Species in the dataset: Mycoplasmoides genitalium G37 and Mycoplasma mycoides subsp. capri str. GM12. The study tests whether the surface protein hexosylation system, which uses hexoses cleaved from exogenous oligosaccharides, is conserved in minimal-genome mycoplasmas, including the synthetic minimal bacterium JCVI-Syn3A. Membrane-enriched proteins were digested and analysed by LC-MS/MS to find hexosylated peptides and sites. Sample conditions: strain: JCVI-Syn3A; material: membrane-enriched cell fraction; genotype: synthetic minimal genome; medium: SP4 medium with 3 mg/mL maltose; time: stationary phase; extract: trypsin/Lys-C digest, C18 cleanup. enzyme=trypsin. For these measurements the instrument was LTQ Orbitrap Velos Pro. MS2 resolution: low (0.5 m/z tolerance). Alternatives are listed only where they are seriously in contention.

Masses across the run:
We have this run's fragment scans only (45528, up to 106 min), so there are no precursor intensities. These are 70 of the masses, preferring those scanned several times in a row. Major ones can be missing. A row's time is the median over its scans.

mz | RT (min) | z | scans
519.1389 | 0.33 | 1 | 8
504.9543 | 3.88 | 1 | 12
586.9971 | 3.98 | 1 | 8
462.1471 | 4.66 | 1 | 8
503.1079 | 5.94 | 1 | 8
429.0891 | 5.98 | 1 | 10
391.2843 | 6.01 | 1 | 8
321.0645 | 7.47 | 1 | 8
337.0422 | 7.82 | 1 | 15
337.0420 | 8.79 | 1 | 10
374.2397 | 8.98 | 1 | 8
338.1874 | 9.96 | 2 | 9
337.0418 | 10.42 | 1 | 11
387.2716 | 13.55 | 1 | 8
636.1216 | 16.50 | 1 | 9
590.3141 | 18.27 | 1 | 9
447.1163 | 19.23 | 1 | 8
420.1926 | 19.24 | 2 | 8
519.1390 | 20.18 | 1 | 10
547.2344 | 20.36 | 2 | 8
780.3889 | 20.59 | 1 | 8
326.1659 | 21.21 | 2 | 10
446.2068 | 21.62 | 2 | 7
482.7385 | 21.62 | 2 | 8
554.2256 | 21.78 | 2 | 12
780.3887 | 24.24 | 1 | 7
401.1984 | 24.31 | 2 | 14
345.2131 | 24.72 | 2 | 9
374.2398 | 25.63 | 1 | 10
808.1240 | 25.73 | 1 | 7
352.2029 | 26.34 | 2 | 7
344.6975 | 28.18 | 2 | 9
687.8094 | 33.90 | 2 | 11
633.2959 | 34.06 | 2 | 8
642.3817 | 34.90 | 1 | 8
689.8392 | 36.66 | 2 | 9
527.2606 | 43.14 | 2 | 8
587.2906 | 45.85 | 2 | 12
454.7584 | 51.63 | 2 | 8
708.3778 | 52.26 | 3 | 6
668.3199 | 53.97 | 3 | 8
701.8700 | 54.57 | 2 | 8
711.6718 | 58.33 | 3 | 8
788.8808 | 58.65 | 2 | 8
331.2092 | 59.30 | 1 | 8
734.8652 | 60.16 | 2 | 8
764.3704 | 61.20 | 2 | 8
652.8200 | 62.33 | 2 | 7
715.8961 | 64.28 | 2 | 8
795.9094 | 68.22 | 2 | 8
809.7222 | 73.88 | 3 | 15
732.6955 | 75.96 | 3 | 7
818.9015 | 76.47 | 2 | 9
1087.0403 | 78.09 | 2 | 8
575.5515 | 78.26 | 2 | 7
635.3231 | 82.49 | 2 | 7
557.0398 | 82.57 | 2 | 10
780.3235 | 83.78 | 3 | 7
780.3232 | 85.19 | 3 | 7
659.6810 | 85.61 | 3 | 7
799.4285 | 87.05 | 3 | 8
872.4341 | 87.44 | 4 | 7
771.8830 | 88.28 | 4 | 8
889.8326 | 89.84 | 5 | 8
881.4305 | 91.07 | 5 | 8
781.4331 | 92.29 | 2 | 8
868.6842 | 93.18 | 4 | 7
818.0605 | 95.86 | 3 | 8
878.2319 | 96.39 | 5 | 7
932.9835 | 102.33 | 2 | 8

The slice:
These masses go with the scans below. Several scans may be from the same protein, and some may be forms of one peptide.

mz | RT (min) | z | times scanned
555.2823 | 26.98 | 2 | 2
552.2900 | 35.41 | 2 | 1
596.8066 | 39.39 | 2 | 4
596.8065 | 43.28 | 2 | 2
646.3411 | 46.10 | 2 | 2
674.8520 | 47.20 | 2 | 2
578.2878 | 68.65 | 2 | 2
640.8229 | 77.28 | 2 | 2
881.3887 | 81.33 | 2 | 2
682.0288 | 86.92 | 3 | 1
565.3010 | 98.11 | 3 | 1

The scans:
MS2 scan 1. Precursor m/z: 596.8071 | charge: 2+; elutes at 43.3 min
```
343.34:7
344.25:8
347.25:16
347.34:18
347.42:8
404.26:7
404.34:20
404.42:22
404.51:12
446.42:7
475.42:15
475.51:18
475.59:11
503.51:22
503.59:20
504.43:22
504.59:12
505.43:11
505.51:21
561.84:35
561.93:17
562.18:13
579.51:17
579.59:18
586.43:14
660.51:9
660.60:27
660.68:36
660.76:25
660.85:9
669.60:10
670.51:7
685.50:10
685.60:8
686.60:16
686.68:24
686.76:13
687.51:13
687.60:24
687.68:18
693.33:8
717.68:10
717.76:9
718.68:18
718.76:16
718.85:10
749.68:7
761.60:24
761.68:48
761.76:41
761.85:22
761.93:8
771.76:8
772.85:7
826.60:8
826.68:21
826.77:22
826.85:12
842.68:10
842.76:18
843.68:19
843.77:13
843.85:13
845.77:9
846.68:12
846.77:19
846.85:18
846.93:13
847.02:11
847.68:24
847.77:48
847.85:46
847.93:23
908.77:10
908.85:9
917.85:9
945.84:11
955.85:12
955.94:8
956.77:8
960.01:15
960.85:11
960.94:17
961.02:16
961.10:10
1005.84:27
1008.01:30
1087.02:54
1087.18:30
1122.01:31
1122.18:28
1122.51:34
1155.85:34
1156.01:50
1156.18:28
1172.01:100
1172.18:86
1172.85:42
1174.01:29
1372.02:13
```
Candidate peptides: {"IGGGFTGQAGATR": "low, 50%"}
Protein: Small ribosomal subunit protein uS9 (rpsI, A0AAE2EIW0, Mycoplasma mycoides), if the peptide is right
Fragment annotation:
347.34 y_3
404.42 y_4
475.51 y_5
660.68 y_7
761.68 y_8
908.77 y_9
718.68 b_8
846.77 b_10
917.85 b_11
771.76 b_9-H2O

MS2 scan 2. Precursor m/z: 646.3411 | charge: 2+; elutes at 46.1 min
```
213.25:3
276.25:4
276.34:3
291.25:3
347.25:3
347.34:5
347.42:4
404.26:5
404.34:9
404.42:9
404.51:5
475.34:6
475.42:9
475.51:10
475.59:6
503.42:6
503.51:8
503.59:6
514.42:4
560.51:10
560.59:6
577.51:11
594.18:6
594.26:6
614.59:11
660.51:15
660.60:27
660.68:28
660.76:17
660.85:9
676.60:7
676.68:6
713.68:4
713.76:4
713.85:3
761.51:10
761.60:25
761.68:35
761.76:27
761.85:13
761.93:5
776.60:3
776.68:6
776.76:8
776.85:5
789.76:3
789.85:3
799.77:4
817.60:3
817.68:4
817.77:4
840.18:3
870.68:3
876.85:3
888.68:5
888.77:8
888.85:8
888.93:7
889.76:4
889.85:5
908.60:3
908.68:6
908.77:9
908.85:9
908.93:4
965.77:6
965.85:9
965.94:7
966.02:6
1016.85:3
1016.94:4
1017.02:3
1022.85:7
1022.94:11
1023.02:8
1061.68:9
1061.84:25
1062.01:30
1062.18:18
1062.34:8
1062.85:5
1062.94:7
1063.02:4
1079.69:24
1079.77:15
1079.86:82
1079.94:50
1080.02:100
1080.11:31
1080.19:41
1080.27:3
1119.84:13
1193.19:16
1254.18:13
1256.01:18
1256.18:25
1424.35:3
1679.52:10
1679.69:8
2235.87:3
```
Candidate peptides: {"VIGGGFTGQAGATR": "fairly high, 90%"}
Protein: Small ribosomal subunit protein uS9 (rpsI, A0AAE2EIW0, Mycoplasma mycoides)
Fragment annotation:
276.34 y_2
347.34 y_3
404.34 y_4
475.51 y_5
660.68 y_7
761.68 y_8
908.85 y_9
965.85 y_10
1022.94 y_11
1080.02 y_12
817.68 b_9
888.85 b_10
1016.94 b_12
1061.84 y_12-H2O
614.59 b_7-H2O
799.77 b_9-H2O
870.68 b_10-H2O
503.59 a_6
789.76 a_9

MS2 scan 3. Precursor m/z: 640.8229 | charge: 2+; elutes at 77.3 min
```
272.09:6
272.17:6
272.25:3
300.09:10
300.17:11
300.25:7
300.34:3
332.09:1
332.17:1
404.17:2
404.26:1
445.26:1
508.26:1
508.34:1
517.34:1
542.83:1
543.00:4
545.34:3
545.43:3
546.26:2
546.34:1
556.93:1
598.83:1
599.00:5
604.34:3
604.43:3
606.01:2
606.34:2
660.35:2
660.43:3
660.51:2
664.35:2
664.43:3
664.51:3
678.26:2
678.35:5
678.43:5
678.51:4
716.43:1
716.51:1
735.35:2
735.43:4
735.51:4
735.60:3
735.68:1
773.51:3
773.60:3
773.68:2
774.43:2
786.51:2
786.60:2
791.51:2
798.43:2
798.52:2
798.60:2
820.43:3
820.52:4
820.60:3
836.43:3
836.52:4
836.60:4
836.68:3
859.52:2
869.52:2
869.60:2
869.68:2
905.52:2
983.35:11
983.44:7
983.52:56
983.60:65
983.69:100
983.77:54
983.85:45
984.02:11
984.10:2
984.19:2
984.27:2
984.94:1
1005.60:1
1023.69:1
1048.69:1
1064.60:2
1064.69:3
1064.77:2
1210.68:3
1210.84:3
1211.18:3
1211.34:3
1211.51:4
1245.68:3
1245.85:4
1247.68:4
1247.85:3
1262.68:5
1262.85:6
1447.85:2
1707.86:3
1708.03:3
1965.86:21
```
Candidate peptides: {"SEDLTAFLQEK": "medium, 80%"}
Protein: UvrABC system protein B (uvrB, Q6MS38, Mycoplasma mycoides), if the peptide is right
Fragment annotation:
404.26 y_3
517.34 y_4
664.43 y_5
735.43 y_6
836.52 y_7
1064.69 y_9
1005.60 b_9

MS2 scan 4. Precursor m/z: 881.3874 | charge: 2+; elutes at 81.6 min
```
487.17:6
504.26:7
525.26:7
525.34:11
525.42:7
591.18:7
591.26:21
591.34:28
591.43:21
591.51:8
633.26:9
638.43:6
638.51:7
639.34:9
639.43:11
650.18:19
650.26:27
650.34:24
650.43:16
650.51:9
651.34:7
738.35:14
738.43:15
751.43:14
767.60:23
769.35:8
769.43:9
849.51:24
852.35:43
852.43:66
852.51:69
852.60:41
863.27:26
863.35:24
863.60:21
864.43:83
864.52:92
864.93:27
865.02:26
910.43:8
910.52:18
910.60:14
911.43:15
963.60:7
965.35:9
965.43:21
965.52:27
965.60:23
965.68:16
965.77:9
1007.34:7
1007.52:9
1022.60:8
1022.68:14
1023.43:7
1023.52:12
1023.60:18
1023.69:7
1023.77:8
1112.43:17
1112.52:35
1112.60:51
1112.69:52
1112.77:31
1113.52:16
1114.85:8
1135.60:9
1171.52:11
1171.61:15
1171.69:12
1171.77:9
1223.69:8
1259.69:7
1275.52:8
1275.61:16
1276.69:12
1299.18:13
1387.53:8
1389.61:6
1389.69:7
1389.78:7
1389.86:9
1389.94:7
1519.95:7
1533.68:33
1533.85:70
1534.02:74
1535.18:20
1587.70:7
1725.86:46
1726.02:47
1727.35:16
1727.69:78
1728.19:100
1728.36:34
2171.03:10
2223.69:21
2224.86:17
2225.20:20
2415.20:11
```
Candidate peptides: {"DEQNYFINFSEEAR": "fairly high, 90%"}
Protein: IstB-like ATP binding family protein (TS59_0675, A0AAE2JTN0, Mycoplasma mycoides)
Fragment annotation:
504.26 y_4
591.34 y_5
738.43 y_6
852.51 y_7
965.52 y_8
1112.69 y_9
1275.61 y_10
638.51 y_10++
1389.86 y_11
487.17 b_4
650.26 b_5
910.52 b_7
1171.61 b_9
1387.53 b_11
1587.70 b_13
633.26 b_5-NH3
1007.52 b_8-NH3
769.43 a_6
1276.69 y_10 isotope

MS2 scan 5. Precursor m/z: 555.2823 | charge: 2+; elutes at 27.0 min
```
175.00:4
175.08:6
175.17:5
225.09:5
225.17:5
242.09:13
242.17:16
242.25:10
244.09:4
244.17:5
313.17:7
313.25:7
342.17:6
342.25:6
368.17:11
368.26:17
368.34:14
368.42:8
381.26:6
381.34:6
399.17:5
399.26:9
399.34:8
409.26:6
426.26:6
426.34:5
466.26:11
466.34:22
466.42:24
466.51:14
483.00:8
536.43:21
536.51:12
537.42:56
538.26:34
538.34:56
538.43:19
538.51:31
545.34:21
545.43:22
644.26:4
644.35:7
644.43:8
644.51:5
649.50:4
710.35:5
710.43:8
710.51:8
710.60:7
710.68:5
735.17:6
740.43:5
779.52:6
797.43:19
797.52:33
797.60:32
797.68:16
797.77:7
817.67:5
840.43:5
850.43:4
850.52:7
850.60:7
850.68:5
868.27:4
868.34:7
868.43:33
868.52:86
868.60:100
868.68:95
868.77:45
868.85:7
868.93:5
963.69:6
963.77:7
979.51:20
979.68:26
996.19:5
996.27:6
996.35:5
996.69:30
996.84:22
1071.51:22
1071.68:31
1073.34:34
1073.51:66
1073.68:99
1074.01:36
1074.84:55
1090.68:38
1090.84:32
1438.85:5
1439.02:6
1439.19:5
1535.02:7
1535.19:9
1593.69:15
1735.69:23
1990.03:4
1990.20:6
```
Candidate peptides: {"LQASEDYRK": "fairly high, 85%"}
Protein: Small ribosomal subunit protein uS9 (rpsI, A0AAE2EIW0, Mycoplasma mycoides)
Fragment annotation:
466.42 y_3
710.51 y_5
797.52 y_6
399.26 y_6++
868.60 y_7
996.69 y_8
242.17 b_2
313.25 b_3
644.43 b_6
963.77 b_8
850.52 y_7-H2O
979.68 y_8-NH3
225.17 b_2-NH3

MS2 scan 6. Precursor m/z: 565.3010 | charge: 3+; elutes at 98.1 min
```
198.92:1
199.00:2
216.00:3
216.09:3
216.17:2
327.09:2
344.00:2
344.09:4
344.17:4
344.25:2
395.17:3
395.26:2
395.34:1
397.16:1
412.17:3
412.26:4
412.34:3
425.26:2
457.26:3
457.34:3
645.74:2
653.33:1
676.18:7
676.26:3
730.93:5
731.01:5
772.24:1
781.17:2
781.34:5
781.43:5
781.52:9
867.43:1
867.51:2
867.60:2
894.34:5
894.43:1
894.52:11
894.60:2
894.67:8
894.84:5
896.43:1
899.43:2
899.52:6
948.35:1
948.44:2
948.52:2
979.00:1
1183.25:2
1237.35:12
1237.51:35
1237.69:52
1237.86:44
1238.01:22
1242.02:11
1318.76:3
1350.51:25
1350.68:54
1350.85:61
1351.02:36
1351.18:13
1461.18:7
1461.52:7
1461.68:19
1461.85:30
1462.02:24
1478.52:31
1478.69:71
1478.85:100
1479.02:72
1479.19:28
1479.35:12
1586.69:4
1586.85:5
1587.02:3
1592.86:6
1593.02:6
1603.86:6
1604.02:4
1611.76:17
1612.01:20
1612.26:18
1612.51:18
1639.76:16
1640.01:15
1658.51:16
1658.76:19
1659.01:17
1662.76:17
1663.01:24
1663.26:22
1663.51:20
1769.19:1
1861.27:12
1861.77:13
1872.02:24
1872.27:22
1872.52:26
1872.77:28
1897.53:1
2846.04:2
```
Candidate peptides: {"TNQIDDIINEIHLR": "high, 98%"}
Protein: UvrABC system protein B (uvrB, Q6MS38, Mycoplasma mycoides)
Fragment annotation:
425.26 y_3
781.52 y_6
894.52 y_7
1237.69 y_10
1350.85 y_11
676.18 y_11++
1478.85 y_12
1592.86 y_13
216.09 b_2
344.09 b_3
457.34 b_4
1461.85 y_12-NH3
730.93 y_12-H2O++

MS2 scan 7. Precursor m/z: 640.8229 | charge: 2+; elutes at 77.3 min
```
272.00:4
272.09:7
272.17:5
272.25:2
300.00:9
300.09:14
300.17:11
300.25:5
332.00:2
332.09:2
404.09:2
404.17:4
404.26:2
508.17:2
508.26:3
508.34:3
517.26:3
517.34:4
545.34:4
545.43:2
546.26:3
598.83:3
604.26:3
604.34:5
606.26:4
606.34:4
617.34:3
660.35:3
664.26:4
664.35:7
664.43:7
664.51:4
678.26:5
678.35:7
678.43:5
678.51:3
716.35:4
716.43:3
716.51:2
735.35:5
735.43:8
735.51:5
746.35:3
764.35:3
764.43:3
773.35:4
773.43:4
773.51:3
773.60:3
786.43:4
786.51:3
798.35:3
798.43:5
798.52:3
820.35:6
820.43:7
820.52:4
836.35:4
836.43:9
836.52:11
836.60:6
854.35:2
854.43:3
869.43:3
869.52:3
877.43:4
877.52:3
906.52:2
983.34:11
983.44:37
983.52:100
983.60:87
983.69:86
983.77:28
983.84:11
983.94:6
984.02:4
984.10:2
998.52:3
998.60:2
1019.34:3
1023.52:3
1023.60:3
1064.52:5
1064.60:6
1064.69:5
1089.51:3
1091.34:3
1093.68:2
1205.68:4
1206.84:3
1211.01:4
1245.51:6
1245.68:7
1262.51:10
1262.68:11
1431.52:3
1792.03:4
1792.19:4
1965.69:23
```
Candidate peptides: {"SEDLTAFLQEK": "medium, 75%"}
Protein: UvrABC system protein B (uvrB, Q6MS38, Mycoplasma mycoides), if the peptide is right
Fragment annotation:
404.17 y_3
517.34 y_4
664.43 y_5
735.43 y_6
836.52 y_7
1064.60 y_9
332.09 b_3
546.26 b_5
617.34 b_6
764.35 b_7
877.43 b_8
746.35 b_7-H2O

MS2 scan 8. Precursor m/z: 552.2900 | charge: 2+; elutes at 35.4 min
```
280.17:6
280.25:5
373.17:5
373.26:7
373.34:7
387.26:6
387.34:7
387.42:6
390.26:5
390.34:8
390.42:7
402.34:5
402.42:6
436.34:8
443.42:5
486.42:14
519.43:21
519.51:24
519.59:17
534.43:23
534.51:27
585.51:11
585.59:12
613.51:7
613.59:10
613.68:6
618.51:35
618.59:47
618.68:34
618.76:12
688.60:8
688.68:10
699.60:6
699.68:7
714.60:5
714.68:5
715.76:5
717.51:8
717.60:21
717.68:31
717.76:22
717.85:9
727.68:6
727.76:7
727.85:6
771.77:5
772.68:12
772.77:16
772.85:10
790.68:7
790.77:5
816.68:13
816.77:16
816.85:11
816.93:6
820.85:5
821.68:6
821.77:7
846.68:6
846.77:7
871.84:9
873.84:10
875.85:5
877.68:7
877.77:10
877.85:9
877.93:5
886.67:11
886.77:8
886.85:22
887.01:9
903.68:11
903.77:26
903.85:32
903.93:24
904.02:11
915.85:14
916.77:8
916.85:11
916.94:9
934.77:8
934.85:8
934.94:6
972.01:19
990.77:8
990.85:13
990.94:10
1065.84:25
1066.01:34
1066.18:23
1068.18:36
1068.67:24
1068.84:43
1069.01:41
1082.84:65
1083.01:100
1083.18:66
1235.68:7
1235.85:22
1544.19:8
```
Candidate peptides: {"ISGEVVENTR": "medium, 75%"}
Protein: IstB-like ATP binding family protein (TS59_0675, A0AAE2JTN0, Mycoplasma mycoides), if the peptide is right
Fragment annotation:
390.34 y_3
519.51 y_4
618.59 y_5
717.68 y_6
846.77 y_7
903.85 y_8
990.85 y_9
387.34 b_4
486.42 b_5
585.59 b_6
714.68 b_7
699.68 y_6-H2O
886.67 y_8-NH3

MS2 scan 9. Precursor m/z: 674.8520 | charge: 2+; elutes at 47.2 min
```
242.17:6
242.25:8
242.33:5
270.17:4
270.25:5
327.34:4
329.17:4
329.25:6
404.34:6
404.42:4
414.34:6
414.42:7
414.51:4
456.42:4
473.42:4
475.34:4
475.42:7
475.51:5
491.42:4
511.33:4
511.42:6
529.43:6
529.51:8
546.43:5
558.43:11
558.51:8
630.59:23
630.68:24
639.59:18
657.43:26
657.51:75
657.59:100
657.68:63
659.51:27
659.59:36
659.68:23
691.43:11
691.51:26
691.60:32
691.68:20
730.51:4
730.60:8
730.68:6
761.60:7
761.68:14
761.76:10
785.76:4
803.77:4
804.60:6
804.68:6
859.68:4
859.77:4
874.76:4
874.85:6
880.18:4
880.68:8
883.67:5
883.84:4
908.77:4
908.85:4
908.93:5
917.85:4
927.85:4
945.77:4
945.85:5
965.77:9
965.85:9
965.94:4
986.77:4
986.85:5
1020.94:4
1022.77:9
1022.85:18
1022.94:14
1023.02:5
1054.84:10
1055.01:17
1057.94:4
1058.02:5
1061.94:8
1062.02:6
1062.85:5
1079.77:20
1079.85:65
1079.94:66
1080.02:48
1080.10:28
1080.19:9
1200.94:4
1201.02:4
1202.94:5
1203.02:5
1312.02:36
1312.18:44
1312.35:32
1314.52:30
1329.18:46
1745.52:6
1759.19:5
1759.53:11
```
Candidate peptides: {"[+57.0215]-VIGGGFTGQAGATR": "very low, 30%"}
Protein: Small ribosomal subunit protein uS9 (rpsI, A0AAE2EIW0, Mycoplasma mycoides), if the peptide is right
Fragment annotation:
404.34 y_4
475.42 y_5
761.68 y_8
908.93 y_9
965.85 y_10
1022.85 y_11
1079.94 y_12
327.34 b_3
874.85 b_9
945.85 b_10
1061.94 y_12-H2O
927.85 b_10-H2O
242.33 a_2
917.85 a_10

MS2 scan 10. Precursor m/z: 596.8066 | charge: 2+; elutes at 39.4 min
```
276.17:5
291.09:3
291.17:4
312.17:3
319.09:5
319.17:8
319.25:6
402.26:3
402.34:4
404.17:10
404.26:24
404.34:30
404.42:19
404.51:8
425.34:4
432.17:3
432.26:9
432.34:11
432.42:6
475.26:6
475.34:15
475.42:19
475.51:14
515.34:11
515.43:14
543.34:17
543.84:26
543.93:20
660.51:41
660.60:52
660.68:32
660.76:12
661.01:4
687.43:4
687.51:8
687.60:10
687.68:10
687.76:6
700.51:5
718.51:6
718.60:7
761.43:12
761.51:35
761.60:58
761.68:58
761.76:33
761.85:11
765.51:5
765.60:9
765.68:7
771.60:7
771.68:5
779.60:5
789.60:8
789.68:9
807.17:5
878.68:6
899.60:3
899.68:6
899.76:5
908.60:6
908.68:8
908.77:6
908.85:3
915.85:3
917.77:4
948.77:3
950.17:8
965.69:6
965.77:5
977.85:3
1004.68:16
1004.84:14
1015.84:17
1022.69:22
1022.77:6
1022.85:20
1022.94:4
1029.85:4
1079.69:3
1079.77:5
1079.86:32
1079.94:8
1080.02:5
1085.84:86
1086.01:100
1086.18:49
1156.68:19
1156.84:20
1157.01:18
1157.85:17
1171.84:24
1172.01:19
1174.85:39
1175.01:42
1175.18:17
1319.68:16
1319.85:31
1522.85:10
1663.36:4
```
Compared with scan 2, the neutral mass is about 99.07 Da lighter. Recurring here: that scan's y_4, y_5, y_7, y_8, y_9, y_10, y_11 and y_12. Shifted by that mass: scan 2's b_9 to 718.60 (b_8 here), b_10 to 789.68 (b_9 here), b_12 to 917.77 (b_11 here).
Candidate peptides: {"IGGGFTGQAGATR": "fairly high, 90%"}
Protein: Small ribosomal subunit protein uS9 (rpsI, A0AAE2EIW0, Mycoplasma mycoides)
Fragment annotation:
276.17 y_2
404.34 y_4
475.42 y_5
660.60 y_7
761.68 y_8
908.68 y_9
965.69 y_10
1022.69 y_11
1079.86 y_12
432.34 b_5
718.60 b_8
789.68 b_9
917.77 b_11
948.77 y_10-NH3
1004.68 y_11-H2O
515.43 b_6-H2O
700.51 b_8-H2O
771.60 b_9-H2O
899.68 b_11-H2O

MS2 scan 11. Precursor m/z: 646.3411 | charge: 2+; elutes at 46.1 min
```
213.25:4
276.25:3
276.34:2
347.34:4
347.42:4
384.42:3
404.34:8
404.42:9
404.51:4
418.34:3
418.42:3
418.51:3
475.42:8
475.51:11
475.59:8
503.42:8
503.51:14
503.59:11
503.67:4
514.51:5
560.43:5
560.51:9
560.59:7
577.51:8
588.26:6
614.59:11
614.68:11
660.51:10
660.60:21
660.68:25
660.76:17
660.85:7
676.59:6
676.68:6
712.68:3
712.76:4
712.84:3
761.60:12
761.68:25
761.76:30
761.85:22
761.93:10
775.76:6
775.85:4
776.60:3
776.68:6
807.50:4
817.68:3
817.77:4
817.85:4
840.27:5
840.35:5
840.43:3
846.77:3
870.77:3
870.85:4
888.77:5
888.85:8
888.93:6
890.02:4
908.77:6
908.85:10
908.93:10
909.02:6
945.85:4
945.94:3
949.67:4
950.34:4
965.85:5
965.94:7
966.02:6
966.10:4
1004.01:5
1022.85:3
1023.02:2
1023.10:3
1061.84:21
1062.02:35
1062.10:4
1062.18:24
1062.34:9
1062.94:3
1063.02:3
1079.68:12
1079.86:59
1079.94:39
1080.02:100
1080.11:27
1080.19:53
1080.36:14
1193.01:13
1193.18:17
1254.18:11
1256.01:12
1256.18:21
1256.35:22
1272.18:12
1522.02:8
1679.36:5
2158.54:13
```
Same precursor as scan 2 and at about the same time. Recurring here: scan 2's y_4, y_5, y_7, y_8, y_9, y_10, y_11 and y_12.
Candidate peptides: {"VIGGGFTGQAGATR": "fairly high, 90%"}
Protein: Small ribosomal subunit protein uS9 (rpsI, A0AAE2EIW0, Mycoplasma mycoides)
Fragment annotation:
276.34 y_2
347.34 y_3
404.42 y_4
475.51 y_5
660.68 y_7
761.76 y_8
908.93 y_9
965.94 y_10
1022.85 y_11
1080.02 y_12
1193.01 y_13
384.42 b_5
817.77 b_9
888.85 b_10
945.85 b_11
1061.84 y_12-H2O
614.59 b_7-H2O
870.85 b_10-H2O
503.59 a_6

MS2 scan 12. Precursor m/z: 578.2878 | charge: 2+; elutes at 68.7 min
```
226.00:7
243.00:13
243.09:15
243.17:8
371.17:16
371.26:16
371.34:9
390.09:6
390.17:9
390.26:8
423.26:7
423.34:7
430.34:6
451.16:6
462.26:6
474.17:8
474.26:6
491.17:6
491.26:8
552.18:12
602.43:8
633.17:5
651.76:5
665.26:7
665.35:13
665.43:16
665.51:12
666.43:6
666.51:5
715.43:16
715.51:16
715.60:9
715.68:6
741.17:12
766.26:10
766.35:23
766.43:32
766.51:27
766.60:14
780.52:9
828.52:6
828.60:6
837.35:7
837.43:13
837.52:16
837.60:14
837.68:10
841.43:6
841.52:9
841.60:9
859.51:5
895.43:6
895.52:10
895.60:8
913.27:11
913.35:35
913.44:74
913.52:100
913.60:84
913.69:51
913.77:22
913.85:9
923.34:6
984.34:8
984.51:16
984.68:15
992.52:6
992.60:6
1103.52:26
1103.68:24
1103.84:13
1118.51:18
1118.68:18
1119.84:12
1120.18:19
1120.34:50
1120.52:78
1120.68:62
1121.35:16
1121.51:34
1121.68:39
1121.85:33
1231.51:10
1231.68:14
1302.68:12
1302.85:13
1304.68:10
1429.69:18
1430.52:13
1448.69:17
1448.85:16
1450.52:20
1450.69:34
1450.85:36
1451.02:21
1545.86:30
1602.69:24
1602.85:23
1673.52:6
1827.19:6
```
Candidate peptides: {"NQFTLEEFK": "fairly high, 85%"}
Protein: IstB-like ATP binding family protein (TS59_0675, A0AAE2JTN0, Mycoplasma mycoides)
Fragment annotation:
423.26 y_3
552.18 y_4
665.43 y_5
766.43 y_6
913.52 y_7
243.09 b_2
390.17 b_3
491.26 b_4
895.52 y_7-H2O
226.00 b_2-NH3
474.17 b_4-NH3
715.43 b_6-H2O
992.52 b_8-NH3

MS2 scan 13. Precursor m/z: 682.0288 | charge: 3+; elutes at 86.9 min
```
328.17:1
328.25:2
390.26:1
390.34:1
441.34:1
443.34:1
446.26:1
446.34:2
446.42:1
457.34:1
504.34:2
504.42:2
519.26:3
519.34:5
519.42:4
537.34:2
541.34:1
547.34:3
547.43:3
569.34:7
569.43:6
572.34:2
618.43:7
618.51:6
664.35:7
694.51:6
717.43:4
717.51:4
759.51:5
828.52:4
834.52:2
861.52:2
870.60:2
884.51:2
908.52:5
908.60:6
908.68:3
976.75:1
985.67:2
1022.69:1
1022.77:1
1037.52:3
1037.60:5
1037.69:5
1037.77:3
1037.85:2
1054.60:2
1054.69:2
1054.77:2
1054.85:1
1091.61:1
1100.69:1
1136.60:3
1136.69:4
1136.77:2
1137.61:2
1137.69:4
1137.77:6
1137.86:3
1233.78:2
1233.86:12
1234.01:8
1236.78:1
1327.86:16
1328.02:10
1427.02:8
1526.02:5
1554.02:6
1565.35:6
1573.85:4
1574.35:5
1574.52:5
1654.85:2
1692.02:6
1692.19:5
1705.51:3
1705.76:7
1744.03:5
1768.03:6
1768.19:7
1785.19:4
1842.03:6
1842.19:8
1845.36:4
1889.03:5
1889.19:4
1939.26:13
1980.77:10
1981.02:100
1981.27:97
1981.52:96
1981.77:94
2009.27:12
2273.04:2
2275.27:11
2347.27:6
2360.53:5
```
Candidate peptides: {"ETLIAHYIISGEVVENTR": "very low, 30%"}
Protein: IstB-like ATP binding family protein (TS59_0675, A0AAE2JTN0, Mycoplasma mycoides), if the peptide is right
Fragment annotation:
390.34 y_3
519.34 y_4
618.43 y_5
717.51 y_6
1054.69 b_9
1327.86 b_12
1427.02 b_13
1526.02 b_14
1654.85 b_15
1842.19 a_17

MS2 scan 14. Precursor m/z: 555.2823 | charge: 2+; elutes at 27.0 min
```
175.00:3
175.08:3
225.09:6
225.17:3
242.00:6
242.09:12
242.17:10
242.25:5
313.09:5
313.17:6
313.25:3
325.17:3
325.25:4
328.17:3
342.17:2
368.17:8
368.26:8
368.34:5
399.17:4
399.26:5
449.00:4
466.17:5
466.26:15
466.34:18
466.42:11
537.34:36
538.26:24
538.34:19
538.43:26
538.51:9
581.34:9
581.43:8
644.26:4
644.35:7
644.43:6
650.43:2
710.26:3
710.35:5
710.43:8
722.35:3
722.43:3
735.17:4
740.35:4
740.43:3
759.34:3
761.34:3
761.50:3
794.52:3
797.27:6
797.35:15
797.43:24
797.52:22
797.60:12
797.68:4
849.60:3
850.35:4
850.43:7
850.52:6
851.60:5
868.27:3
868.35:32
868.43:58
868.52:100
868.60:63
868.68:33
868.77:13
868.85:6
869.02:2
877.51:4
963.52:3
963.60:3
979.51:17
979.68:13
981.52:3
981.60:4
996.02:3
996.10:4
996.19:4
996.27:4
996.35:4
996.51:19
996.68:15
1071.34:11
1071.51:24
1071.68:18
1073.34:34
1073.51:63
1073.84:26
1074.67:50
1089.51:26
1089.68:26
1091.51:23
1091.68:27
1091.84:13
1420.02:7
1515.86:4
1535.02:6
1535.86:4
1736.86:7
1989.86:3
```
Same precursor as scan 5 and at about the same time. Recurring here: scan 5's b_6, b_8, y_3, y_5, y_6, y_6++, y_7 and y_8.
Candidate peptides: {"LQASEDYRK": "fairly high, 90%"}
Protein: Small ribosomal subunit protein uS9 (rpsI, A0AAE2EIW0, Mycoplasma mycoides)
Fragment annotation:
466.34 y_3
581.34 y_4
710.43 y_5
797.43 y_6
399.26 y_6++
868.52 y_7
996.51 y_8
242.09 b_2
313.17 b_3
644.35 b_6
963.52 b_8
850.43 y_7-H2O
979.51 y_8-NH3
225.09 b_2-NH3

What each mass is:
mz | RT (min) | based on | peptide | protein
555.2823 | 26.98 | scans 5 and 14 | LQASEDYRK | rpsI
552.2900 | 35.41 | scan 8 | ISGEVVENTR (uncertain) | IstB-like ATP binding family protein (A0AAE2JTN0), if the peptide is right
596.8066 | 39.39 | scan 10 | IGGGFTGQAGATR | rpsI
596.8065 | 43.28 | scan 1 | IGGGFTGQAGATR (only a guess) | rpsI, if the peptide is right
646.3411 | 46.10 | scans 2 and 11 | VIGGGFTGQAGATR | rpsI
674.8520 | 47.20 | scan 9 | [+57.0215]-VIGGGFTGQAGATR (only a guess) | rpsI, if the peptide is right
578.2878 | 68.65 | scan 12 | NQFTLEEFK | IstB-like ATP binding family protein (A0AAE2JTN0)
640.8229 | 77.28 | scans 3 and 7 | SEDLTAFLQEK (uncertain) | uvrB, if the peptide is right
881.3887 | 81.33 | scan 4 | DEQNYFINFSEEAR | IstB-like ATP binding family protein (A0AAE2JTN0)
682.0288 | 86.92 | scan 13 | ETLIAHYIISGEVVENTR (only a guess) | IstB-like ATP binding family protein (A0AAE2JTN0), if the peptide is right
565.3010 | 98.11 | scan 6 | TNQIDDIINEIHLR | uvrB

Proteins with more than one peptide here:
- Scans 2, 5, 10, 11 and 14: 3 peptides of Small ribosomal subunit protein uS9 (rpsI, A0AAE2EIW0, Mycoplasma mycoides). These scans cover residues 69-82 and 90-98 of its 132 residues. Scans 1 and 9 may belong here too.
- Scans 4 and 12: 2 peptides of IstB-like ATP binding family protein (TS59_0675, A0AAE2JTN0, Mycoplasma mycoides). These scans cover residues 638-651 and 702-710 of its 713 residues. Scans 8 and 13 may belong here too.